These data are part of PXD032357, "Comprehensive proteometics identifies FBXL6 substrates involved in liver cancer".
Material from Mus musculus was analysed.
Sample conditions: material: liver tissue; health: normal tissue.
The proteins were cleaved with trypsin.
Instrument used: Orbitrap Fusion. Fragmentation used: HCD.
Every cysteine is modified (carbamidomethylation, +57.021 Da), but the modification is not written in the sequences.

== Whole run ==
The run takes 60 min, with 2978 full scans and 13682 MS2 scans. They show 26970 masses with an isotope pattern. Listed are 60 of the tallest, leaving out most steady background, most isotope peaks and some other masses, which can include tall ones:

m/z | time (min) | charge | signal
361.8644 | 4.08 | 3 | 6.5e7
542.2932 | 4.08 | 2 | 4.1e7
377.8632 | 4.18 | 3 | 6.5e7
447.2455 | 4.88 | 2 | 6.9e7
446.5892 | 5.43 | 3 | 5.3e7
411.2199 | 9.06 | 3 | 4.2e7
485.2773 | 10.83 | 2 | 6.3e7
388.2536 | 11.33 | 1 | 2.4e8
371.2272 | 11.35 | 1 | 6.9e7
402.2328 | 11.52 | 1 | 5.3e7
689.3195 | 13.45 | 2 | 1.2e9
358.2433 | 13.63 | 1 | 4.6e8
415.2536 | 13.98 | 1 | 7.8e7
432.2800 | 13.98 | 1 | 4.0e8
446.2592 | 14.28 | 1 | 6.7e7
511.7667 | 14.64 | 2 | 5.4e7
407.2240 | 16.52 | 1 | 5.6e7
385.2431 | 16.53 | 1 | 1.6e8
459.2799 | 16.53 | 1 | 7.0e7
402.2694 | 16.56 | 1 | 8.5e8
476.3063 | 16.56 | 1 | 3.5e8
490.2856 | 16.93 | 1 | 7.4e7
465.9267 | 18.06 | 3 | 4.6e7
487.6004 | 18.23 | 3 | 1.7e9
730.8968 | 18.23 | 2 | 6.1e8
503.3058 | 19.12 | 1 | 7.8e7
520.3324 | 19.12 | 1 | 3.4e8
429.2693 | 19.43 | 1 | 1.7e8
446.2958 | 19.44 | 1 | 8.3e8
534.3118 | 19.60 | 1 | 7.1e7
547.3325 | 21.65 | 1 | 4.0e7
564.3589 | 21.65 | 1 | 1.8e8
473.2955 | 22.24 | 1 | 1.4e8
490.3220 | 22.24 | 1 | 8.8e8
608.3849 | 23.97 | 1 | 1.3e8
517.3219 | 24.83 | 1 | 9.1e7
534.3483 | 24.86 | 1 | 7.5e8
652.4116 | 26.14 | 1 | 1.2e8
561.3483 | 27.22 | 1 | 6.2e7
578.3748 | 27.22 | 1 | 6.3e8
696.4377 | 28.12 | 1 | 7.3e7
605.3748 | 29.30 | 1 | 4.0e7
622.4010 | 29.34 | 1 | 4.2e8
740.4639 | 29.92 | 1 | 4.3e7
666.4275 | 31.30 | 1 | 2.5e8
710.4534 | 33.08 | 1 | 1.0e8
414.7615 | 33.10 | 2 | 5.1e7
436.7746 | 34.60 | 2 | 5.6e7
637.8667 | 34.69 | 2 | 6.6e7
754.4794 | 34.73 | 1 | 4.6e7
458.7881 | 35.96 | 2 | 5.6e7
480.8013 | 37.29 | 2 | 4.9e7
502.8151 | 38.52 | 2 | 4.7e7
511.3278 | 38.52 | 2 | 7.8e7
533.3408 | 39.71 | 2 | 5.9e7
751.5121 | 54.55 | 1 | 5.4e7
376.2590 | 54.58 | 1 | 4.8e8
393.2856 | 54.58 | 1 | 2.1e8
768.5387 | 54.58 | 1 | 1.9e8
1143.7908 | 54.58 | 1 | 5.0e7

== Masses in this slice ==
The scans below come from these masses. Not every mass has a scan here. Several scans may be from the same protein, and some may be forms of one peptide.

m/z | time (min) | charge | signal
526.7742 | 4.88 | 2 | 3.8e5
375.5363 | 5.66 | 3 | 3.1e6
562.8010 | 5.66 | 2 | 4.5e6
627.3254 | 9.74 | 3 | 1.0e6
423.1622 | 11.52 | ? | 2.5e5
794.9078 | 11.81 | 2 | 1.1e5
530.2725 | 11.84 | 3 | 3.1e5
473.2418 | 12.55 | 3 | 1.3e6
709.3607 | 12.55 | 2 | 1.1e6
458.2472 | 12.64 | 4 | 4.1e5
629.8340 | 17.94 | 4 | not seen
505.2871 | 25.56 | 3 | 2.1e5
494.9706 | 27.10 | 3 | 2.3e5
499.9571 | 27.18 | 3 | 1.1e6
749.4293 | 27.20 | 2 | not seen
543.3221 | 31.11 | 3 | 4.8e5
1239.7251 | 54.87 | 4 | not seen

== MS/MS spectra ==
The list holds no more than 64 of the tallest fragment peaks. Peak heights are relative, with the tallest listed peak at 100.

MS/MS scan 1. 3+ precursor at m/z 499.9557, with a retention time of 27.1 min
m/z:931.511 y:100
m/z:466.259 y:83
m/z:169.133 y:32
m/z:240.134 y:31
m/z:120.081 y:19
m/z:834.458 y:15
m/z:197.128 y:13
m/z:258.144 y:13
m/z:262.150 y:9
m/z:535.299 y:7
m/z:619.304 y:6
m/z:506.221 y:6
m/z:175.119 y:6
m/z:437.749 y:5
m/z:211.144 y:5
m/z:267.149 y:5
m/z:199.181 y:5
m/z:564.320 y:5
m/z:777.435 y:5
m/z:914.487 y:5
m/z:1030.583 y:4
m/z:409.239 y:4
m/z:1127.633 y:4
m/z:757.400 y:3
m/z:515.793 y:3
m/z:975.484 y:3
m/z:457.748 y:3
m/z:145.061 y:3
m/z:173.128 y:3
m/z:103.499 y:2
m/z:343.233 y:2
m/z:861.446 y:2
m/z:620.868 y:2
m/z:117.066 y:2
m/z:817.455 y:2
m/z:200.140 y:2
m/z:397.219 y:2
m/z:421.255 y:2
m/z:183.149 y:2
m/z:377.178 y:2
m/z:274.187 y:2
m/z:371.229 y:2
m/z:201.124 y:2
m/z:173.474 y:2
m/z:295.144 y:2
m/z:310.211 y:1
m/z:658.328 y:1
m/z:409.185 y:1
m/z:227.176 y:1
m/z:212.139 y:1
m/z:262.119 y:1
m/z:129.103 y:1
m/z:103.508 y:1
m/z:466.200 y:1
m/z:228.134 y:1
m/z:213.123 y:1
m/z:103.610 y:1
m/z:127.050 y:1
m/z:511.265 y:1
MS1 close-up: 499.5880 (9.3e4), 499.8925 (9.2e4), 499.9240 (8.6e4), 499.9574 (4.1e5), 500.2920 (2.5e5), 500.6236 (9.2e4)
Peptide call: GSLLPVPGK[+114.0429]NFVR, secure
Interpreted peaks:
m/z:931.511 y:100 label:y7
m/z:466.259 y:83 label:y7(2+)
m/z:169.133 y:32 label:internal-PV-CO
m/z:240.134 y:31 label:b3-H2O
m/z:120.081 y:19 label:immonium F
m/z:834.458 y:15 label:y6
m/z:197.128 y:13 label:internal-PV
m/z:258.144 y:13 label:b3
m/z:262.150 y:9 label:unknown
m/z:535.299 y:7 label:y4
m/z:619.304 y:6 label:unknown
m/z:506.221 y:6 label:unknown
m/z:175.119 y:6 label:y1
m/z:437.749 y:5 label:unknown
m/z:211.144 y:5 label:internal-LP
m/z:267.149 y:5 label:unknown
m/z:199.181 y:5 label:internal-LL-CO
m/z:564.320 y:5 label:y9(2+)
m/z:777.435 y:5 label:y5
m/z:914.487 y:5 label:y7-NH3
m/z:1030.583 y:4 label:y8
m/z:409.239 y:4 label:unknown
m/z:1127.633 y:4 label:y9
m/z:757.400 y:3 label:internal-PGK[+114.0429]NFV
m/z:515.793 y:3 label:y8(2+)
m/z:975.484 y:3 label:unknown
m/z:457.748 y:3 label:y7-NH3(2+)
m/z:145.061 y:3 label:b2
m/z:173.128 y:3 label:internal-SL-CO
m/z:103.499 y:2 label:unknown
m/z:343.233 y:2 label:a4
m/z:861.446 y:2 label:unknown
m/z:620.868 y:2 label:unknown
m/z:117.066 y:2 label:a2
m/z:817.455 y:2 label:unknown
m/z:200.140 y:2 label:unknown
m/z:397.219 y:2 label:internal-PGK[+114.0429]
m/z:421.255 y:2 label:y3
m/z:183.149 y:2 label:internal-LP-CO
m/z:377.178 y:2 label:unknown
m/z:274.187 y:2 label:y2
m/z:371.229 y:2 label:b4
m/z:201.124 y:2 label:internal-SL
m/z:173.474 y:2 label:unknown
m/z:295.144 y:2 label:unknown
m/z:310.211 y:1 label:internal-LPV
m/z:658.328 y:1 label:internal-PGK[+114.0429]NF
m/z:409.185 y:1 label:unknown
m/z:227.176 y:1 label:internal-LL
m/z:212.139 y:1 label:unknown
m/z:262.119 y:1 label:internal-NF
m/z:129.103 y:1 label:unknown
m/z:103.508 y:1 label:unknown
m/z:466.200 y:1 label:unknown
m/z:228.134 y:1 label:unknown
m/z:213.123 y:1 label:unknown
m/z:103.610 y:1 label:unknown
m/z:127.050 y:1 label:b2-H2O
m/z:511.265 y:1 label:internal-PGK[+114.0429]N

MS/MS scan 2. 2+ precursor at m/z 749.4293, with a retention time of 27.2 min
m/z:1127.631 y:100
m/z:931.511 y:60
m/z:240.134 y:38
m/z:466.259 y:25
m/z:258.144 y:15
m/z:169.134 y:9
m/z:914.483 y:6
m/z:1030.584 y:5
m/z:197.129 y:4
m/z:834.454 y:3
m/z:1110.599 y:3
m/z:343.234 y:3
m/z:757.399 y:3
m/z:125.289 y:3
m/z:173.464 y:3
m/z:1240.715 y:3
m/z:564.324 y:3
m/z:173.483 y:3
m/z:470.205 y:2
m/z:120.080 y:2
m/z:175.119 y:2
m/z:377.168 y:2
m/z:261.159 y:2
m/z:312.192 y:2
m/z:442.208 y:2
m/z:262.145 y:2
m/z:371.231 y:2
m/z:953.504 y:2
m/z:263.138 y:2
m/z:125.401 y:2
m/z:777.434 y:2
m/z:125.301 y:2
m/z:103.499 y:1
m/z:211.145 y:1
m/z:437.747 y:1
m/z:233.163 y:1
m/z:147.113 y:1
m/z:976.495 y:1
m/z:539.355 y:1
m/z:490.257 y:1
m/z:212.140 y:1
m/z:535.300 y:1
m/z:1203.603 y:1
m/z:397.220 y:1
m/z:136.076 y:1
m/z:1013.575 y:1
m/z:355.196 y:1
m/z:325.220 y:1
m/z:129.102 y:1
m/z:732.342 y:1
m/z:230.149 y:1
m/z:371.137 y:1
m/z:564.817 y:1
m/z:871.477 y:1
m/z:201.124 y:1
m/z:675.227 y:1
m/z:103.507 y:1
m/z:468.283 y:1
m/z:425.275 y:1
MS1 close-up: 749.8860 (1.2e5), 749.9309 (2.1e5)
The same neutral mass as scan 1, at another charge and at about the same time. The peaks in common include scan 1's y4, y5, y6, y7, y7(2+), y8, y9 and y9(2+).
Peptide call: GSLLPVPGK[+114.0429]NFVR, secure
Interpreted peaks:
m/z:1127.631 y:100 label:y9
m/z:931.511 y:60 label:y7
m/z:240.134 y:38 label:b3-H2O
m/z:466.259 y:25 label:y7(2+)
m/z:258.144 y:15 label:b3
m/z:169.134 y:9 label:internal-PV-CO
m/z:914.483 y:6 label:y7-NH3
m/z:1030.584 y:5 label:y8
m/z:197.129 y:4 label:internal-PV
m/z:834.454 y:3 label:y6
m/z:1110.599 y:3 label:y9-NH3
m/z:343.234 y:3 label:a4
m/z:757.399 y:3 label:internal-PGK[+114.0429]NFV
m/z:125.289 y:3 label:unknown
m/z:173.464 y:3 label:unknown
m/z:1240.715 y:3 label:y10
m/z:564.324 y:3 label:y9(2+)
m/z:173.483 y:3 label:unknown
m/z:470.205 y:2 label:unknown
m/z:120.080 y:2 label:immonium F
m/z:175.119 y:2 label:y1
m/z:377.168 y:2 label:unknown
m/z:261.159 y:2 label:unknown
m/z:312.192 y:2 label:unknown
m/z:442.208 y:2 label:unknown
m/z:262.145 y:2 label:unknown
m/z:371.231 y:2 label:b4
m/z:953.504 y:2 label:unknown
m/z:263.138 y:2 label:unknown
m/z:125.401 y:2 label:unknown
m/z:777.434 y:2 label:y5
m/z:125.301 y:2 label:unknown
m/z:103.499 y:1 label:unknown
m/z:211.145 y:1 label:internal-LP
m/z:437.747 y:1 label:unknown
m/z:233.163 y:1 label:unknown
m/z:147.113 y:1 label:unknown
m/z:976.495 y:1 label:unknown
m/z:539.355 y:1 label:unknown
m/z:490.257 y:1 label:unknown
m/z:212.140 y:1 label:unknown
m/z:535.300 y:1 label:y4
m/z:1203.603 y:1 label:unknown
m/z:397.220 y:1 label:internal-PGK[+114.0429]
m/z:136.076 y:1 label:unknown
m/z:1013.575 y:1 label:unknown
m/z:355.196 y:1 label:unknown
m/z:325.220 y:1 label:unknown
m/z:129.102 y:1 label:unknown
m/z:732.342 y:1 label:unknown
m/z:230.149 y:1 label:a3
m/z:371.137 y:1 label:unknown
m/z:564.817 y:1 label:unknown
m/z:871.477 y:1 label:unknown
m/z:201.124 y:1 label:internal-SL
m/z:675.227 y:1 label:unknown
m/z:103.507 y:1 label:unknown
m/z:468.283 y:1 label:b5
m/z:425.275 y:1 label:unknown

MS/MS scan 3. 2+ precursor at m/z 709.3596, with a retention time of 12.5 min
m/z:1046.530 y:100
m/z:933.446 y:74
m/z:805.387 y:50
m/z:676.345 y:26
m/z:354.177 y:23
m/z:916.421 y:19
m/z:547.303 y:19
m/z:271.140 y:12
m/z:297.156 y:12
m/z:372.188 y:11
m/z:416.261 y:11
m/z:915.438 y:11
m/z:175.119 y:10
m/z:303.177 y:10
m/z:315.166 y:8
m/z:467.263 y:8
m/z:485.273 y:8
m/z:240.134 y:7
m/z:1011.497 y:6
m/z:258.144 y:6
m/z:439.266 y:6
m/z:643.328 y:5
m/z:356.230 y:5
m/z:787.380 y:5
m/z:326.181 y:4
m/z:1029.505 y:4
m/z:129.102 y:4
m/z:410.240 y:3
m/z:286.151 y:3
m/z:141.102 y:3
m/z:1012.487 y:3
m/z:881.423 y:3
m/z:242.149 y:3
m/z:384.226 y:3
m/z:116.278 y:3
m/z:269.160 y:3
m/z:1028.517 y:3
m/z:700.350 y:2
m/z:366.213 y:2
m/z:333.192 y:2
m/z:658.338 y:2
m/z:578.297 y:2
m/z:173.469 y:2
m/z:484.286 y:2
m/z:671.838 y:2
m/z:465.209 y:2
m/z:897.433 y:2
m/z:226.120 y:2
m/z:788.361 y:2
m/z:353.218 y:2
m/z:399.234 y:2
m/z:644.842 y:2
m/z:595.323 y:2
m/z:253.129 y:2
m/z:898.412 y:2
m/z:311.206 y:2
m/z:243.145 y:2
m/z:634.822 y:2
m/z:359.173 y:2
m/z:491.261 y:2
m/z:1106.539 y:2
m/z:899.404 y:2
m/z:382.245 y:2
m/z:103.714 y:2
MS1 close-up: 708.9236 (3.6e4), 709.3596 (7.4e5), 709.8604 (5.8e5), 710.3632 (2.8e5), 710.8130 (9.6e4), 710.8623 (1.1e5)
Peptide call: EK[+114.0429]LQEEMLQR, secure
Interpreted peaks:
m/z:1046.530 y:100 label:y8
m/z:933.446 y:74 label:y7
m/z:805.387 y:50 label:y6
m/z:676.345 y:26 label:y5
m/z:354.177 y:23 label:b2-H2O
m/z:916.421 y:19 label:y7-NH3
m/z:547.303 y:19 label:y4
m/z:271.140 y:12 label:unknown
m/z:297.156 y:12 label:unknown
m/z:372.188 y:11 label:b2
m/z:416.261 y:11 label:y3
m/z:915.438 y:11 label:y7-H2O
m/z:175.119 y:10 label:y1
m/z:303.177 y:10 label:y2
m/z:315.166 y:8 label:unknown
m/z:467.263 y:8 label:b3-H2O
m/z:485.273 y:8 label:b3
m/z:240.134 y:7 label:unknown
m/z:1011.497 y:6 label:unknown
m/z:258.144 y:6 label:unknown
m/z:439.266 y:6 label:unknown
m/z:643.328 y:5 label:unknown
m/z:356.230 y:5 label:internal-K[+114.0429]L
m/z:787.380 y:5 label:y6-H2O
m/z:326.181 y:4 label:unknown
m/z:1029.505 y:4 label:y8-NH3
m/z:129.102 y:4 label:unknown
m/z:410.240 y:3 label:unknown
m/z:286.151 y:3 label:y2-NH3
m/z:141.102 y:3 label:unknown
m/z:1012.487 y:3 label:unknown
m/z:881.423 y:3 label:unknown
m/z:242.149 y:3 label:internal-LQ
m/z:384.226 y:3 label:unknown
m/z:116.278 y:3 label:unknown
m/z:269.160 y:3 label:unknown
m/z:1028.517 y:3 label:y8-H2O
m/z:700.350 y:2 label:precursor-H2O(2+)
m/z:366.213 y:2 label:unknown
m/z:333.192 y:2 label:unknown
m/z:658.338 y:2 label:y5-H2O
m/z:578.297 y:2 label:unknown
m/z:173.469 y:2 label:unknown
m/z:484.286 y:2 label:internal-K[+114.0429]LQ
m/z:671.838 y:2 label:unknown
m/z:465.209 y:2 label:unknown
m/z:897.433 y:2 label:unknown
m/z:226.120 y:2 label:unknown
m/z:788.361 y:2 label:y6-NH3
m/z:353.218 y:2 label:unknown
m/z:399.234 y:2 label:y3-NH3
m/z:644.842 y:2 label:y9(2+)
m/z:595.323 y:2 label:b4-H2O
m/z:253.129 y:2 label:unknown
m/z:898.412 y:2 label:unknown
m/z:311.206 y:2 label:unknown
m/z:243.145 y:2 label:unknown
m/z:634.822 y:2 label:unknown
m/z:359.173 y:2 label:unknown
m/z:491.261 y:2 label:unknown
m/z:1106.539 y:2 label:unknown
m/z:899.404 y:2 label:unknown
m/z:382.245 y:2 label:unknown
m/z:103.714 y:2 label:unknown

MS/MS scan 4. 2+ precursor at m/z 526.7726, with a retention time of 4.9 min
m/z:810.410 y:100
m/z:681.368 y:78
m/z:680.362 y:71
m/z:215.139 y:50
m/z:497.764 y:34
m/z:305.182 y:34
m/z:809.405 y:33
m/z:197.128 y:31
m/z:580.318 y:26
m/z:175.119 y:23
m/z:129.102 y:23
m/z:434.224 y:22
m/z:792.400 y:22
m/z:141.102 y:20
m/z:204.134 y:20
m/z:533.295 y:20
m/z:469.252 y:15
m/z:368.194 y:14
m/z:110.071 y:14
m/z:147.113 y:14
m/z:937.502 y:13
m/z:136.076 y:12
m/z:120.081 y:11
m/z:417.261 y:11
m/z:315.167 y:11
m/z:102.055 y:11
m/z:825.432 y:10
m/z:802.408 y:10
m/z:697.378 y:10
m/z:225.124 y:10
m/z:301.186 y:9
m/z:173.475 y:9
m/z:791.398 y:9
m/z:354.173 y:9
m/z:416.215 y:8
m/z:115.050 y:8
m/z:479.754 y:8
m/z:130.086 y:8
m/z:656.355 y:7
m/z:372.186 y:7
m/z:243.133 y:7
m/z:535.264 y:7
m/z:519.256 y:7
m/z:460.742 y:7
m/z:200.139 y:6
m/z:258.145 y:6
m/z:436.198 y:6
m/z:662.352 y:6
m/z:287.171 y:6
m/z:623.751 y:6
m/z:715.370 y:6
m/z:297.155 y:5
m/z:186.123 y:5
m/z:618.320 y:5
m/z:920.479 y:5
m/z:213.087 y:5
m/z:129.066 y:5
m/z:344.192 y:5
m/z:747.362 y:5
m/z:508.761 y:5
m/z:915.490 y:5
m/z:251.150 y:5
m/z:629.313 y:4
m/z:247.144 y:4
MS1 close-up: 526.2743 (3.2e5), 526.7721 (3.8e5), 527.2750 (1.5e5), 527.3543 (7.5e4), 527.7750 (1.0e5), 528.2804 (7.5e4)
Peptide call: EIETYK[+114.0429]R, secure
Interpreted peaks:
m/z:810.410 y:100 label:y5
m/z:681.368 y:78 label:y4
m/z:680.362 y:71 label:unknown
m/z:215.139 y:50 label:a2
m/z:497.764 y:34 label:unknown
m/z:305.182 y:34 label:unknown
m/z:809.405 y:33 label:unknown
m/z:197.128 y:31 label:unknown
m/z:580.318 y:26 label:y3
m/z:175.119 y:23 label:y1
m/z:129.102 y:23 label:unknown
m/z:434.224 y:22 label:unknown
m/z:792.400 y:22 label:y5-H2O
m/z:141.102 y:20 label:unknown
m/z:204.134 y:20 label:unknown
m/z:533.295 y:20 label:unknown
m/z:469.252 y:15 label:unknown
m/z:368.194 y:14 label:unknown
m/z:110.071 y:14 label:unknown
m/z:147.113 y:14 label:unknown
m/z:937.502 y:13 label:unknown
m/z:136.076 y:12 label:immonium Y
m/z:120.081 y:11 label:unknown
m/z:417.261 y:11 label:y2
m/z:315.167 y:11 label:unknown
m/z:102.055 y:11 label:a1
m/z:825.432 y:10 label:unknown
m/z:802.408 y:10 label:unknown
m/z:697.378 y:10 label:unknown
m/z:225.124 y:10 label:b2-H2O
m/z:301.186 y:9 label:unknown
m/z:173.475 y:9 label:unknown
m/z:791.398 y:9 label:unknown
m/z:354.173 y:9 label:unknown
m/z:416.215 y:8 label:unknown
m/z:115.050 y:8 label:unknown
m/z:479.754 y:8 label:unknown
m/z:130.086 y:8 label:unknown
m/z:656.355 y:7 label:unknown
m/z:372.186 y:7 label:unknown
m/z:243.133 y:7 label:b2
m/z:535.264 y:7 label:unknown
m/z:519.256 y:7 label:unknown
m/z:460.742 y:7 label:unknown
m/z:200.139 y:6 label:unknown
m/z:258.145 y:6 label:unknown
m/z:436.198 y:6 label:unknown
m/z:662.352 y:6 label:unknown
m/z:287.171 y:6 label:unknown
m/z:623.751 y:6 label:unknown
m/z:715.370 y:6 label:unknown
m/z:297.155 y:5 label:unknown
m/z:186.123 y:5 label:unknown
m/z:618.320 y:5 label:unknown
m/z:920.479 y:5 label:unknown
m/z:213.087 y:5 label:unknown
m/z:129.066 y:5 label:unknown
m/z:344.192 y:5 label:unknown
m/z:747.362 y:5 label:unknown
m/z:508.761 y:5 label:unknown
m/z:915.490 y:5 label:unknown
m/z:251.150 y:5 label:unknown
m/z:629.313 y:4 label:unknown
m/z:247.144 y:4 label:unknown

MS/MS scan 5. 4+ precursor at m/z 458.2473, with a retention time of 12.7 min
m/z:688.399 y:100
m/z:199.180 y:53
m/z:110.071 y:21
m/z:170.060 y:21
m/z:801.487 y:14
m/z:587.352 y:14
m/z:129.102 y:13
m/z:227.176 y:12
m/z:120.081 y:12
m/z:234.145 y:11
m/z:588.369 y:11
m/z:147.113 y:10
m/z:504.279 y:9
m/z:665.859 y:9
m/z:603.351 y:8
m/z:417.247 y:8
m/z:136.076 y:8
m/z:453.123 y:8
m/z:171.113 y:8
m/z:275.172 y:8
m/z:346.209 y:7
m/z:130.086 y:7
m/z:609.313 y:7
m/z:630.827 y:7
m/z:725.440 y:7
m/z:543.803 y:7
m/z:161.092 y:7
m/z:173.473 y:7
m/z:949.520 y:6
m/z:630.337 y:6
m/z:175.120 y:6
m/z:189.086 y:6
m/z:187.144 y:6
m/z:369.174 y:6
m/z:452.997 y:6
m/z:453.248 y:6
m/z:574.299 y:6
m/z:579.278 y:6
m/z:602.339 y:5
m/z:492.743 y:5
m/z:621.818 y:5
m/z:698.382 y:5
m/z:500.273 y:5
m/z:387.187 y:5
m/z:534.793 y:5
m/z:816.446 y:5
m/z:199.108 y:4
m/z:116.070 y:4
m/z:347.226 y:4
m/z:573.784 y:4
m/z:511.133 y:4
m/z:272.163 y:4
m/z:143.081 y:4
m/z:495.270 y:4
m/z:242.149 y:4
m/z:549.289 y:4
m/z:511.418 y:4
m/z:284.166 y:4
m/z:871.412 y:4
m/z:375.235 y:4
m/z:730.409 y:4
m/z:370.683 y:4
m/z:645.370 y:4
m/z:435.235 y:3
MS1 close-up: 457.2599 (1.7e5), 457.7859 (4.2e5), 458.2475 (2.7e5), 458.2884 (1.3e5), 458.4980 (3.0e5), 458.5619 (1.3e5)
Peptide call: PTSTIIMHSHHLQISK, secure
Interpreted peaks:
m/z:688.399 y:100 label:unknown
m/z:199.180 y:53 label:unknown
m/z:110.071 y:21 label:immonium H
m/z:170.060 y:21 label:unknown
m/z:801.487 y:14 label:unknown
m/z:587.352 y:14 label:unknown
m/z:129.102 y:13 label:y1-H2O
m/z:227.176 y:12 label:unknown
m/z:120.081 y:12 label:unknown
m/z:234.145 y:11 label:y2
m/z:588.369 y:11 label:y5
m/z:147.113 y:10 label:y1
m/z:504.279 y:9 label:unknown
m/z:665.859 y:9 label:y11(2+)
m/z:603.351 y:8 label:unknown
m/z:417.247 y:8 label:unknown
m/z:136.076 y:8 label:unknown
m/z:453.123 y:8 label:unknown
m/z:171.113 y:8 label:a2
m/z:275.172 y:8 label:unknown
m/z:346.209 y:7 label:unknown
m/z:130.086 y:7 label:y1-NH3
m/z:609.313 y:7 label:y10(2+)
m/z:630.827 y:7 label:unknown
m/z:725.440 y:7 label:y6
m/z:543.803 y:7 label:y9(2+)
m/z:161.092 y:7 label:unknown
m/z:173.473 y:7 label:unknown
m/z:949.520 y:6 label:y8
m/z:630.337 y:6 label:unknown
m/z:175.120 y:6 label:unknown
m/z:189.086 y:6 label:unknown
m/z:187.144 y:6 label:unknown
m/z:369.174 y:6 label:b4-H2O
m/z:452.997 y:6 label:unknown
m/z:453.248 y:6 label:unknown
m/z:574.299 y:6 label:unknown
m/z:579.278 y:6 label:unknown
m/z:602.339 y:5 label:unknown
m/z:492.743 y:5 label:unknown
m/z:621.818 y:5 label:b11(2+)
m/z:698.382 y:5 label:unknown
m/z:500.273 y:5 label:b5
m/z:387.187 y:5 label:b4
m/z:534.793 y:5 label:y9-H2O(2+)
m/z:816.446 y:5 label:y14(2+)
m/z:199.108 y:4 label:b2
m/z:116.070 y:4 label:unknown
m/z:347.226 y:4 label:y3
m/z:573.784 y:4 label:unknown
m/z:511.133 y:4 label:unknown
m/z:272.163 y:4 label:unknown
m/z:143.081 y:4 label:unknown
m/z:495.270 y:4 label:unknown
m/z:242.149 y:4 label:unknown
m/z:549.289 y:4 label:unknown
m/z:511.418 y:4 label:unknown
m/z:284.166 y:4 label:unknown
m/z:871.412 y:4 label:unknown
m/z:375.235 y:4 label:unknown
m/z:730.409 y:4 label:unknown
m/z:370.683 y:4 label:unknown
m/z:645.370 y:4 label:unknown
m/z:435.235 y:3 label:unknown

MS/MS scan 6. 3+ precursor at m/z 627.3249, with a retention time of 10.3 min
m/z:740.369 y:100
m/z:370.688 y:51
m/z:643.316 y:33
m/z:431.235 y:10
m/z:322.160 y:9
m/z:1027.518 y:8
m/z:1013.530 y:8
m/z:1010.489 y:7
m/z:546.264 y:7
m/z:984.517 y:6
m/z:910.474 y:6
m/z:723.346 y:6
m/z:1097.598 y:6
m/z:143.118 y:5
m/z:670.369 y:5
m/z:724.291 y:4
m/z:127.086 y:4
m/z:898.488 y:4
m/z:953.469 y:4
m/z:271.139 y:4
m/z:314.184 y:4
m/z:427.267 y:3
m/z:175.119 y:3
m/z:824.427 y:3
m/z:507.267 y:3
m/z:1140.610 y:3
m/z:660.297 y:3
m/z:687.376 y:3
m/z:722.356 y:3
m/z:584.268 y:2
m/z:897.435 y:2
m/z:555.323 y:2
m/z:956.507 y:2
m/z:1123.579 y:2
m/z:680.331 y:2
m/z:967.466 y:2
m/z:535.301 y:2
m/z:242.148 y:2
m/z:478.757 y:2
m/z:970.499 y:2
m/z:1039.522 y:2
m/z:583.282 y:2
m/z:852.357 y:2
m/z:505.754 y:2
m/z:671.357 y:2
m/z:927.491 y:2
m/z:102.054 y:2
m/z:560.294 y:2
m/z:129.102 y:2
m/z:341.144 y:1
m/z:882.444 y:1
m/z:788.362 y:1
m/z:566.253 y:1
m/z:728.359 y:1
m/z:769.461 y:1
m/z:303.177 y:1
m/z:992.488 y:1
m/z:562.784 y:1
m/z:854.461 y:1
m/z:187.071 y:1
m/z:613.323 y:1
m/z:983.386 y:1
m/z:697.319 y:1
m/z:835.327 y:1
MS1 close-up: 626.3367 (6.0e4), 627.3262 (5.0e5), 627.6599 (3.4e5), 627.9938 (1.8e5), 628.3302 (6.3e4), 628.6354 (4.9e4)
Peptide call: [+42.0106]-MENLLPPSGFSYLKK[+114.0429], uncertain / [+42.0106]-MENLLPPSGFSYLK[+114.0429]K, outside chance
Localization is not certain.
Interpreted peaks under the best match:
m/z:740.369 y:100 label:b6
m/z:370.688 y:51 label:unknown
m/z:643.316 y:33 label:b5
m/z:431.235 y:10 label:unknown
m/z:322.160 y:9 label:unknown
m/z:1027.518 y:8 label:unknown
m/z:1013.530 y:8 label:unknown
m/z:1010.489 y:7 label:unknown
m/z:546.264 y:7 label:unknown
m/z:984.517 y:6 label:unknown
m/z:910.474 y:6 label:unknown
m/z:723.346 y:6 label:b6-NH3
m/z:1097.598 y:6 label:unknown
m/z:143.118 y:5 label:unknown
m/z:670.369 y:5 label:unknown
m/z:724.291 y:4 label:unknown
m/z:127.086 y:4 label:unknown
m/z:898.488 y:4 label:unknown
m/z:953.469 y:4 label:unknown
m/z:271.139 y:4 label:unknown
m/z:314.184 y:4 label:unknown
m/z:427.267 y:3 label:unknown
m/z:175.119 y:3 label:unknown
m/z:824.427 y:3 label:unknown
m/z:507.267 y:3 label:unknown
m/z:1140.610 y:3 label:y9
m/z:660.297 y:3 label:unknown
m/z:687.376 y:3 label:unknown
m/z:722.356 y:3 label:b6-H2O
m/z:584.268 y:2 label:unknown
m/z:897.435 y:2 label:unknown
m/z:555.323 y:2 label:unknown
m/z:956.507 y:2 label:unknown
m/z:1123.579 y:2 label:y9-NH3
m/z:680.331 y:2 label:unknown
m/z:967.466 y:2 label:unknown
m/z:535.301 y:2 label:unknown
m/z:242.148 y:2 label:unknown
m/z:478.757 y:2 label:unknown
m/z:970.499 y:2 label:unknown
m/z:1039.522 y:2 label:unknown
m/z:583.282 y:2 label:unknown
m/z:852.357 y:2 label:unknown
m/z:505.754 y:2 label:unknown
m/z:671.357 y:2 label:unknown
m/z:927.491 y:2 label:unknown
m/z:102.054 y:2 label:immonium E
m/z:560.294 y:2 label:unknown
m/z:129.102 y:2 label:unknown
m/z:341.144 y:1 label:unknown
m/z:882.444 y:1 label:unknown
m/z:788.362 y:1 label:unknown
m/z:566.253 y:1 label:unknown
m/z:728.359 y:1 label:unknown
m/z:769.461 y:1 label:unknown
m/z:303.177 y:1 label:unknown
m/z:992.488 y:1 label:unknown
m/z:562.784 y:1 label:unknown
m/z:854.461 y:1 label:unknown
m/z:187.071 y:1 label:unknown
m/z:613.323 y:1 label:unknown
m/z:983.386 y:1 label:unknown
m/z:697.319 y:1 label:unknown
m/z:835.327 y:1 label:unknown

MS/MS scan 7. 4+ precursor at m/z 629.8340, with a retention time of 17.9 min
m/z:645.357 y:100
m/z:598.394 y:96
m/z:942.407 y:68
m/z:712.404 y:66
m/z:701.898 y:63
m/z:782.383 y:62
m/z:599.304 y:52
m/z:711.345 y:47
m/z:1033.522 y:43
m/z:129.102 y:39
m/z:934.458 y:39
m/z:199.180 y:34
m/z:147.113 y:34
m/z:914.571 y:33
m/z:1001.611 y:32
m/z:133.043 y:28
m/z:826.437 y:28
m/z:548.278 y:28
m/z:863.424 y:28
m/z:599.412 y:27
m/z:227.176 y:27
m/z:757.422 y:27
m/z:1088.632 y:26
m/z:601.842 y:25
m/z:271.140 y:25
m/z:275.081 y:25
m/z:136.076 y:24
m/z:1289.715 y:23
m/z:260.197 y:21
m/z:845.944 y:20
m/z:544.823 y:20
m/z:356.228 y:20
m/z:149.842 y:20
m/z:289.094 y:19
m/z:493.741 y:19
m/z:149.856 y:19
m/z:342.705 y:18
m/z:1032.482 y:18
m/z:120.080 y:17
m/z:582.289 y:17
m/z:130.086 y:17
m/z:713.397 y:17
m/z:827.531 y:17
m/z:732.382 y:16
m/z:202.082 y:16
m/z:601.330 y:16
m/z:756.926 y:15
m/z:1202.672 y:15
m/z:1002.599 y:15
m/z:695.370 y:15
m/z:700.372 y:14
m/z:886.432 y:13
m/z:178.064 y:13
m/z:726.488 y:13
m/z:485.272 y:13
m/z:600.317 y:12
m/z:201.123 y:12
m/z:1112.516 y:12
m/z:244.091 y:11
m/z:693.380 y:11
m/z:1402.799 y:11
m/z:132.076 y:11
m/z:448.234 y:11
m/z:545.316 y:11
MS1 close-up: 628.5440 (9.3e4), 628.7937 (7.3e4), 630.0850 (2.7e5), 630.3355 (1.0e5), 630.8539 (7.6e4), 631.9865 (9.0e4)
Peptide call: LK[+114.0429]ENINCQLSNSSSTKPGALLK, secure
Interpreted peaks:
m/z:645.357 y:100 label:y13(2+)
m/z:598.394 y:96 label:y6
m/z:942.407 y:68 label:unknown
m/z:712.404 y:66 label:b5
m/z:701.898 y:63 label:y14(2+)
m/z:782.383 y:62 label:unknown
m/z:599.304 y:52 label:unknown
m/z:711.345 y:47 label:unknown
m/z:1033.522 y:43 label:unknown
m/z:129.102 y:39 label:y1-H2O
m/z:934.458 y:39 label:unknown
m/z:199.180 y:34 label:internal-LL-CO
m/z:147.113 y:34 label:y1
m/z:914.571 y:33 label:y9
m/z:1001.611 y:32 label:y10
m/z:133.043 y:28 label:immonium C(cam)
m/z:826.437 y:28 label:b6
m/z:548.278 y:28 label:unknown
m/z:863.424 y:28 label:unknown
m/z:599.412 y:27 label:unknown
m/z:227.176 y:27 label:internal-LL
m/z:757.422 y:27 label:y15-NH3(2+)
m/z:1088.632 y:26 label:y11
m/z:601.842 y:25 label:y12(2+)
m/z:271.140 y:25 label:unknown
m/z:275.081 y:25 label:internal-NC
m/z:136.076 y:24 label:unknown
m/z:1289.715 y:23 label:y13
m/z:260.197 y:21 label:y2
m/z:845.944 y:20 label:y16(2+)
m/z:544.823 y:20 label:y11(2+)
m/z:356.228 y:20 label:b2
m/z:149.842 y:20 label:unknown
m/z:289.094 y:19 label:internal-CQ
m/z:493.741 y:19 label:b7(2+)
m/z:149.856 y:19 label:unknown
m/z:342.705 y:18 label:unknown
m/z:1032.482 y:18 label:unknown
m/z:120.080 y:17 label:unknown
m/z:582.289 y:17 label:b4-NH3
m/z:130.086 y:17 label:y1-NH3
m/z:713.397 y:17 label:unknown
m/z:827.531 y:17 label:y8
m/z:732.382 y:16 label:unknown
m/z:202.082 y:16 label:internal-SN
m/z:601.330 y:16 label:unknown
m/z:756.926 y:15 label:y15-H2O(2+)
m/z:1202.672 y:15 label:y12
m/z:1002.599 y:15 label:unknown
m/z:695.370 y:15 label:b5-NH3
m/z:700.372 y:14 label:unknown
m/z:886.432 y:13 label:unknown
m/z:178.064 y:13 label:unknown
m/z:726.488 y:13 label:y7
m/z:485.272 y:13 label:b3
m/z:600.317 y:12 label:unknown
m/z:201.123 y:12 label:internal-LS
m/z:1112.516 y:12 label:unknown
m/z:244.091 y:11 label:internal-EN
m/z:693.380 y:11 label:y14-NH3(2+)
m/z:1402.799 y:11 label:y14
m/z:132.076 y:11 label:unknown
m/z:448.234 y:11 label:unknown
m/z:545.316 y:11 label:unknown

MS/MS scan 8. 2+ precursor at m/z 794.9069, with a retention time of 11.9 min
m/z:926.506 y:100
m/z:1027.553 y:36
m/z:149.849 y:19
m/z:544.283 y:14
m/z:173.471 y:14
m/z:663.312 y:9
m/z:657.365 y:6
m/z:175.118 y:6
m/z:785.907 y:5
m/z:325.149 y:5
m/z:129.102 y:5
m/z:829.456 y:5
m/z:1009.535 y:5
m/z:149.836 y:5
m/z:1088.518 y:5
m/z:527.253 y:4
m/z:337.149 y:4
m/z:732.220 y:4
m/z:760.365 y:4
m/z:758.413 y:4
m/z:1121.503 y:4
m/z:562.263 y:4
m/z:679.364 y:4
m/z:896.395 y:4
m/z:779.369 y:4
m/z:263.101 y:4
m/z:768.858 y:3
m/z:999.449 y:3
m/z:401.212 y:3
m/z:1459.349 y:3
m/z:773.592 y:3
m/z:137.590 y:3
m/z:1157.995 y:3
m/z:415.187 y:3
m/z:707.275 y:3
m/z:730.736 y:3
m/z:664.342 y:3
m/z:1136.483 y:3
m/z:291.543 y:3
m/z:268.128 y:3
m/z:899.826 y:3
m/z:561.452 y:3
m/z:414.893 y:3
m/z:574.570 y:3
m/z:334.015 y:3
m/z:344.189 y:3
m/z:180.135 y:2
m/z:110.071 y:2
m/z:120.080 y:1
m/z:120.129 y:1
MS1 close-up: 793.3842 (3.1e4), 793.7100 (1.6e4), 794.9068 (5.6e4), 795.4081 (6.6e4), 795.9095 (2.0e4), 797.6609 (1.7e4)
Peptide call: FDGK[+114.0429]TPATLGPNTR, secure
Interpreted peaks:
m/z:926.506 y:100 label:y9
m/z:1027.553 y:36 label:y10
m/z:149.849 y:19 label:unknown
m/z:544.283 y:14 label:y5
m/z:173.471 y:14 label:unknown
m/z:663.312 y:9 label:b5
m/z:657.365 y:6 label:y6
m/z:175.118 y:6 label:y1
m/z:785.907 y:5 label:precursor-H2O(2+)
m/z:325.149 y:5 label:unknown
m/z:129.102 y:5 label:unknown
m/z:829.456 y:5 label:y8
m/z:1009.535 y:5 label:y10-H2O
m/z:149.836 y:5 label:unknown
m/z:1088.518 y:5 label:unknown
m/z:527.253 y:4 label:y5-NH3
m/z:337.149 y:4 label:unknown
m/z:732.220 y:4 label:unknown
m/z:760.365 y:4 label:b6
m/z:758.413 y:4 label:y7
m/z:1121.503 y:4 label:unknown
m/z:562.263 y:4 label:b4
m/z:679.364 y:4 label:unknown
m/z:896.395 y:4 label:unknown
m/z:779.369 y:4 label:unknown
m/z:263.101 y:4 label:b2
m/z:768.858 y:3 label:unknown
m/z:999.449 y:3 label:unknown
m/z:401.212 y:3 label:internal-GK[+114.0429]T
m/z:1459.349 y:3 label:unknown
m/z:773.592 y:3 label:unknown
m/z:137.590 y:3 label:unknown
m/z:1157.995 y:3 label:unknown
m/z:415.187 y:3 label:unknown
m/z:707.275 y:3 label:unknown
m/z:730.736 y:3 label:unknown
m/z:664.342 y:3 label:unknown
m/z:1136.483 y:3 label:unknown
m/z:291.543 y:3 label:unknown
m/z:268.128 y:3 label:unknown
m/z:899.826 y:3 label:unknown
m/z:561.452 y:3 label:unknown
m/z:414.893 y:3 label:unknown
m/z:574.570 y:3 label:unknown
m/z:334.015 y:3 label:unknown
m/z:344.189 y:3 label:unknown
m/z:180.135 y:2 label:unknown
m/z:110.071 y:2 label:unknown
m/z:120.080 y:1 label:immonium F
m/z:120.129 y:1 label:unknown

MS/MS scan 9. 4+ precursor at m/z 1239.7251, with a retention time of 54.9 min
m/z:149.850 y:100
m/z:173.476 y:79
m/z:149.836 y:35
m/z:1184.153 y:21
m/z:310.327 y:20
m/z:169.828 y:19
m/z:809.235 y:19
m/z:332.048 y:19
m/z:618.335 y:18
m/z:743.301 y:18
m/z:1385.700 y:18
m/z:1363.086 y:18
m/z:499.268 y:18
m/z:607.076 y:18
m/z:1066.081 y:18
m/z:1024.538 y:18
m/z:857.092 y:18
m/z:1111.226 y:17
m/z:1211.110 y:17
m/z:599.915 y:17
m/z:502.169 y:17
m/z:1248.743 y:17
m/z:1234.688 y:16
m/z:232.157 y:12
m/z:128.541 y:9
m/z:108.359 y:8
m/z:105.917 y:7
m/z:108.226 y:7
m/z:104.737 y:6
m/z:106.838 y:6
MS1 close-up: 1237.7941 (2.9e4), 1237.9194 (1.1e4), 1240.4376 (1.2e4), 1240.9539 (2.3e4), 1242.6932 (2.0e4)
Peptide call: no confident match

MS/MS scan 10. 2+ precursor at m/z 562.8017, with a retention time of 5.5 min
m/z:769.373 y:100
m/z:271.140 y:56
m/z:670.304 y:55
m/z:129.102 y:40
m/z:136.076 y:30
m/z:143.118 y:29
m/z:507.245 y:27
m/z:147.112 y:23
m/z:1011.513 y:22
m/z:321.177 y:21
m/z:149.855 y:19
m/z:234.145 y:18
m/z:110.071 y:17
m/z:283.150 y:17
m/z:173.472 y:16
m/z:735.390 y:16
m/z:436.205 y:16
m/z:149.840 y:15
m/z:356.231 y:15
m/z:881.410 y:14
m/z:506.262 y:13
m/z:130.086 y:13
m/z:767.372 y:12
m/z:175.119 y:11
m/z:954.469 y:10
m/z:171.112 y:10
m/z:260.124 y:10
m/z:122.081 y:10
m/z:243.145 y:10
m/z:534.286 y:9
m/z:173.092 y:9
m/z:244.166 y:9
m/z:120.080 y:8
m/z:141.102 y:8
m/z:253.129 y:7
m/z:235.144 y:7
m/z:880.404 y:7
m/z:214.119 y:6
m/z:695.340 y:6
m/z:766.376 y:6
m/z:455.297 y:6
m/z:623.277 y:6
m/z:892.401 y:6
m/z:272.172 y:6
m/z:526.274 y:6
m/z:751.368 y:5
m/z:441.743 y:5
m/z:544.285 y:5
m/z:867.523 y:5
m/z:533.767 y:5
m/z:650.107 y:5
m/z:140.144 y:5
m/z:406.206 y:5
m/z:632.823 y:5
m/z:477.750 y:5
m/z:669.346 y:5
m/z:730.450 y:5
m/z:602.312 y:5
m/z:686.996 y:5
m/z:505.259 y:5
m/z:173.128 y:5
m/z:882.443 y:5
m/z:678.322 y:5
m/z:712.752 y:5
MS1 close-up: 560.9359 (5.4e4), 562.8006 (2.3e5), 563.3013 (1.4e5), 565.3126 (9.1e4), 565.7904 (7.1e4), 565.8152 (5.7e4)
Peptide call: LK[+114.0429]VYADSSK, secure
Interpreted peaks:
m/z:769.373 y:100 label:y7
m/z:271.140 y:56 label:unknown
m/z:670.304 y:55 label:y6
m/z:129.102 y:40 label:y1-H2O
m/z:136.076 y:30 label:immonium Y
m/z:143.118 y:29 label:unknown
m/z:507.245 y:27 label:y5
m/z:147.112 y:23 label:y1
m/z:1011.513 y:22 label:y8
m/z:321.177 y:21 label:y3
m/z:149.855 y:19 label:unknown
m/z:234.145 y:18 label:y2
m/z:110.071 y:17 label:unknown
m/z:283.150 y:17 label:unknown
m/z:173.472 y:16 label:unknown
m/z:735.390 y:16 label:unknown
m/z:436.205 y:16 label:y4
m/z:149.840 y:15 label:unknown
m/z:356.231 y:15 label:b2
m/z:881.410 y:14 label:unknown
m/z:506.262 y:13 label:y8(2+)
m/z:130.086 y:13 label:y1-NH3
m/z:767.372 y:12 label:unknown
m/z:175.119 y:11 label:unknown
m/z:954.469 y:10 label:unknown
m/z:171.112 y:10 label:unknown
m/z:260.124 y:10 label:unknown
m/z:122.081 y:10 label:unknown
m/z:243.145 y:10 label:unknown
m/z:534.286 y:9 label:unknown
m/z:173.092 y:9 label:unknown
m/z:244.166 y:9 label:unknown
m/z:120.080 y:8 label:unknown
m/z:141.102 y:8 label:unknown
m/z:253.129 y:7 label:unknown
m/z:235.144 y:7 label:unknown
m/z:880.404 y:7 label:unknown
m/z:214.119 y:6 label:unknown
m/z:695.340 y:6 label:unknown
m/z:766.376 y:6 label:unknown
m/z:455.297 y:6 label:b3
m/z:623.277 y:6 label:unknown
m/z:892.401 y:6 label:unknown
m/z:272.172 y:6 label:unknown
m/z:526.274 y:6 label:unknown
m/z:751.368 y:5 label:y7-H2O
m/z:441.743 y:5 label:unknown
m/z:544.285 y:5 label:unknown
m/z:867.523 y:5 label:unknown
m/z:533.767 y:5 label:unknown
m/z:650.107 y:5 label:unknown
m/z:140.144 y:5 label:unknown
m/z:406.206 y:5 label:unknown
m/z:632.823 y:5 label:unknown
m/z:477.750 y:5 label:unknown
m/z:669.346 y:5 label:unknown
m/z:730.450 y:5 label:unknown
m/z:602.312 y:5 label:unknown
m/z:686.996 y:5 label:unknown
m/z:505.259 y:5 label:unknown
m/z:173.128 y:5 label:unknown
m/z:882.443 y:5 label:unknown
m/z:678.322 y:5 label:unknown
m/z:712.752 y:5 label:unknown

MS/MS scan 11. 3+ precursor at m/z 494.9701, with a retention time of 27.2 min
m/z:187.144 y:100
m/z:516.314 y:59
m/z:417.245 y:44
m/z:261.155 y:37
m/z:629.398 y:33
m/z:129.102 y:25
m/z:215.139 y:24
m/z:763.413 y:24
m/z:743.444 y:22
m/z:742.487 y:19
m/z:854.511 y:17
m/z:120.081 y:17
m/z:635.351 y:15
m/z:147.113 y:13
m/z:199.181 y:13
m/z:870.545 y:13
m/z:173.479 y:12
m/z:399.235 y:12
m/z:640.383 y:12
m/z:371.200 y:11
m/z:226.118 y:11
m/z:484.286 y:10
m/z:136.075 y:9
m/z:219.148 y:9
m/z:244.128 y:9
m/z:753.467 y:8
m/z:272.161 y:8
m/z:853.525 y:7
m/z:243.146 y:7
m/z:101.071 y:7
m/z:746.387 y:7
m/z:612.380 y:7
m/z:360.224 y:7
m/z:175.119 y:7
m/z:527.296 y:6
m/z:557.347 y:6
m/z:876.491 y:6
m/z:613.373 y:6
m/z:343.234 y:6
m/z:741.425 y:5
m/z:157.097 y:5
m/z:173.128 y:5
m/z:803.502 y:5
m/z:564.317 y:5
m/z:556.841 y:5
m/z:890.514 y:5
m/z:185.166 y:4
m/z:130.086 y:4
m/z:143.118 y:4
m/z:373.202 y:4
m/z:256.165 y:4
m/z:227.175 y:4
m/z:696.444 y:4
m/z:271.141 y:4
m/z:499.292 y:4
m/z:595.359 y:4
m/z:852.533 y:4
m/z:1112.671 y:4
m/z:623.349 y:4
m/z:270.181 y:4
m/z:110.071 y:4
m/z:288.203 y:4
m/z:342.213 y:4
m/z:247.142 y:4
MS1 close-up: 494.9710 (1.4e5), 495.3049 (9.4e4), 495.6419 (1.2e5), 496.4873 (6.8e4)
Peptide call: TLGVK[+114.0429]QLIVGVNK, secure
Interpreted peaks:
m/z:187.144 y:100 label:a2
m/z:516.314 y:59 label:y5
m/z:417.245 y:44 label:y4
m/z:261.155 y:37 label:y2
m/z:629.398 y:33 label:y6
m/z:129.102 y:25 label:y1-H2O
m/z:215.139 y:24 label:b2
m/z:763.413 y:24 label:unknown
m/z:743.444 y:22 label:unknown
m/z:742.487 y:19 label:y7
m/z:854.511 y:17 label:b7
m/z:120.081 y:17 label:unknown
m/z:635.351 y:15 label:unknown
m/z:147.113 y:13 label:y1
m/z:199.181 y:13 label:internal-LI-CO
m/z:870.545 y:13 label:y8
m/z:173.479 y:12 label:unknown
m/z:399.235 y:12 label:y4-H2O
m/z:640.383 y:12 label:unknown
m/z:371.200 y:11 label:unknown
m/z:226.118 y:11 label:unknown
m/z:484.286 y:10 label:internal-K[+114.0429]QL
m/z:136.075 y:9 label:unknown
m/z:219.148 y:9 label:unknown
m/z:244.128 y:9 label:y2-NH3
m/z:753.467 y:8 label:unknown
m/z:272.161 y:8 label:b3
m/z:853.525 y:7 label:unknown
m/z:243.146 y:7 label:y2-H2O
m/z:101.071 y:7 label:immonium Q
m/z:746.387 y:7 label:unknown
m/z:612.380 y:7 label:unknown
m/z:360.224 y:7 label:y3
m/z:175.119 y:7 label:unknown
m/z:527.296 y:6 label:internal-GVK[+114.0429]Q
m/z:557.347 y:6 label:y9(2+) 13C
m/z:876.491 y:6 label:unknown
m/z:613.373 y:6 label:unknown
m/z:343.234 y:6 label:unknown
m/z:741.425 y:5 label:b6
m/z:157.097 y:5 label:internal-GV
m/z:173.128 y:5 label:unknown
m/z:803.502 y:5 label:unknown
m/z:564.317 y:5 label:unknown
m/z:556.841 y:5 label:y9(2+)
m/z:890.514 y:5 label:unknown
m/z:185.166 y:4 label:unknown
m/z:130.086 y:4 label:y1-NH3
m/z:143.118 y:4 label:unknown
m/z:373.202 y:4 label:unknown
m/z:256.165 y:4 label:internal-VGV
m/z:227.175 y:4 label:internal-LI
m/z:696.444 y:4 label:unknown
m/z:271.141 y:4 label:internal-GVN
m/z:499.292 y:4 label:y5-NH3
m/z:595.359 y:4 label:b5-H2O
m/z:852.533 y:4 label:unknown
m/z:1112.671 y:4 label:y9
m/z:623.349 y:4 label:unknown
m/z:270.181 y:4 label:internal-LGV
m/z:110.071 y:4 label:unknown
m/z:288.203 y:4 label:unknown
m/z:342.213 y:4 label:y3-H2O
m/z:247.142 y:4 label:unknown

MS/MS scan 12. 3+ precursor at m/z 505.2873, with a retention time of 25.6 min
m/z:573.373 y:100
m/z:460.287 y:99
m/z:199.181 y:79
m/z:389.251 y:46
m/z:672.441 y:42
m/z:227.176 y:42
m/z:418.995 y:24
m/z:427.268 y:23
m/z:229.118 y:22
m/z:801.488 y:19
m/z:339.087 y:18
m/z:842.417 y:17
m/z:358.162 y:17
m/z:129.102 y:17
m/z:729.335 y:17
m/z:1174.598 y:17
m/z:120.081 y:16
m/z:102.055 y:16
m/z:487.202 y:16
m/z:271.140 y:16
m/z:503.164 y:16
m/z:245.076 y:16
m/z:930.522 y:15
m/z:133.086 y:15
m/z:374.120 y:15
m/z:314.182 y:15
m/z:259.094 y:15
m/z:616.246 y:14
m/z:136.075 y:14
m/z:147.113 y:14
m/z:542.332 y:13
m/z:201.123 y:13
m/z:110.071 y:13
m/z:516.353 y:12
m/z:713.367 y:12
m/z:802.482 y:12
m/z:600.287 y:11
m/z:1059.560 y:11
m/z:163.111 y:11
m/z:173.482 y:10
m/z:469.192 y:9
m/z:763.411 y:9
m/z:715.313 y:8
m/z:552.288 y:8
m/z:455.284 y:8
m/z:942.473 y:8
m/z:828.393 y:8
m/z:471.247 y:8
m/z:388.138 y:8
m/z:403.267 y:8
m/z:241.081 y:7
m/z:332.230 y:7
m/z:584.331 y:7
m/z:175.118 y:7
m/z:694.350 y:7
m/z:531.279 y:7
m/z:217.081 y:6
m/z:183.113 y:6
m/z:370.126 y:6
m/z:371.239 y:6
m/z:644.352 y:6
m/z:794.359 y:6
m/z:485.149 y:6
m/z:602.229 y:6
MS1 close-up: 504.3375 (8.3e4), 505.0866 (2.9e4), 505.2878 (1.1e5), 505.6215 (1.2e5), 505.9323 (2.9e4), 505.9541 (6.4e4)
Peptide call: LLLDEEEVLAK[+114.0429]K, secure
Interpreted peaks:
m/z:573.373 y:100 label:y4
m/z:460.287 y:99 label:y3
m/z:199.181 y:79 label:a2
m/z:389.251 y:46 label:y2
m/z:672.441 y:42 label:y5
m/z:227.176 y:42 label:b2
m/z:418.995 y:24 label:unknown
m/z:427.268 y:23 label:internal-LAK[+114.0429]
m/z:229.118 y:22 label:internal-LD
m/z:801.488 y:19 label:y6
m/z:339.087 y:18 label:unknown
m/z:842.417 y:17 label:b7
m/z:358.162 y:17 label:internal-LDE
m/z:129.102 y:17 label:y1-H2O
m/z:729.335 y:17 label:unknown
m/z:1174.598 y:17 label:y9
m/z:120.081 y:16 label:unknown
m/z:102.055 y:16 label:immonium E
m/z:487.202 y:16 label:internal-LDEE
m/z:271.140 y:16 label:unknown
m/z:503.164 y:16 label:internal-DEEE
m/z:245.076 y:16 label:internal-DE
m/z:930.522 y:15 label:y7
m/z:133.086 y:15 label:unknown
m/z:374.120 y:15 label:internal-DEE
m/z:314.182 y:15 label:internal-AK[+114.0429]
m/z:259.094 y:15 label:internal-EE
m/z:616.246 y:14 label:unknown
m/z:136.075 y:14 label:unknown
m/z:147.113 y:14 label:y1
m/z:542.332 y:13 label:unknown
m/z:201.123 y:13 label:internal-LD-CO
m/z:110.071 y:13 label:unknown
m/z:516.353 y:12 label:unknown
m/z:713.367 y:12 label:b6
m/z:802.482 y:12 label:unknown
m/z:600.287 y:11 label:unknown
m/z:1059.560 y:11 label:y8
m/z:163.111 y:11 label:unknown
m/z:173.482 y:10 label:unknown
m/z:469.192 y:9 label:unknown
m/z:763.411 y:9 label:unknown
m/z:715.313 y:8 label:unknown
m/z:552.288 y:8 label:unknown
m/z:455.284 y:8 label:b4
m/z:942.473 y:8 label:unknown
m/z:828.393 y:8 label:unknown
m/z:471.247 y:8 label:internal-LLDE
m/z:388.138 y:8 label:internal-EEE
m/z:403.267 y:8 label:unknown
m/z:241.081 y:7 label:internal-EE-H2O
m/z:332.230 y:7 label:unknown
m/z:584.331 y:7 label:b5
m/z:175.118 y:7 label:unknown
m/z:694.350 y:7 label:unknown
m/z:531.279 y:7 label:unknown
m/z:217.081 y:6 label:internal-DE-CO
m/z:183.113 y:6 label:unknown
m/z:370.126 y:6 label:internal-EEE-H2O
m/z:371.239 y:6 label:y2-H2O
m/z:644.352 y:6 label:y10(2+)
m/z:794.359 y:6 label:unknown
m/z:485.149 y:6 label:unknown
m/z:602.229 y:6 label:unknown

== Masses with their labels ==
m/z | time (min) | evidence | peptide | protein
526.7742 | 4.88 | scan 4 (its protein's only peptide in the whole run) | EIETYK[+114.0429]R | Abcg5 (rests on one peptide)
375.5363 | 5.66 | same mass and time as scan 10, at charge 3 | LK[+114.0429]VYADSSK | Trim14
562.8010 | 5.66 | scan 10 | LK[+114.0429]VYADSSK | Trim14
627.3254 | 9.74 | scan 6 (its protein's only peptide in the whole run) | [+42.0106]-MENLLPPSGFSYLKK[+114.0429] (only a guess) | Atp2c1, if the peptide is right (rests on one peptide)
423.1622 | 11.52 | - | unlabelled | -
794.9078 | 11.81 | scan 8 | FDGK[+114.0429]TPATLGPNTR | Ugt2b36
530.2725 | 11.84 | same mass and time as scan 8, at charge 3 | FDGK[+114.0429]TPATLGPNTR | Ugt2b36
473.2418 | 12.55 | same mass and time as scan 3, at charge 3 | EK[+114.0429]LQEEMLQR | Vim
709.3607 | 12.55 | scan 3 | EK[+114.0429]LQEEMLQR | Vim
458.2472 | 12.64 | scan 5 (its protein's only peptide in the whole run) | PTSTIIMHSHHLQISK | Erap1 (rests on one peptide)
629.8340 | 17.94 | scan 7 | LK[+114.0429]ENINCQLSNSSSTKPGALLK | Trim14
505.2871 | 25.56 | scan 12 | LLLDEEEVLAK[+114.0429]K | Trim14
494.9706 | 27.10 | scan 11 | TLGVK[+114.0429]QLIVGVNK | Eef1a1 (or a close relative)
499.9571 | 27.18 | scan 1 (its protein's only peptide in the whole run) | GSLLPVPGK[+114.0429]NFVR | Yipf1 (rests on one peptide)
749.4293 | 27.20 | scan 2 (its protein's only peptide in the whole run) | GSLLPVPGK[+114.0429]NFVR | Yipf1 (rests on one peptide)
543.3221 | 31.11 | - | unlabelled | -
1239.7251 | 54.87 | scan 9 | unlabelled | -

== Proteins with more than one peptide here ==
- Scans 7, 10 and 12: 3 peptides of Tripartite motif-containing protein 14 (Trim14, Q8BVW3). These scans cover residues 98-106, 118-129 and 229-250 of its 440 residues.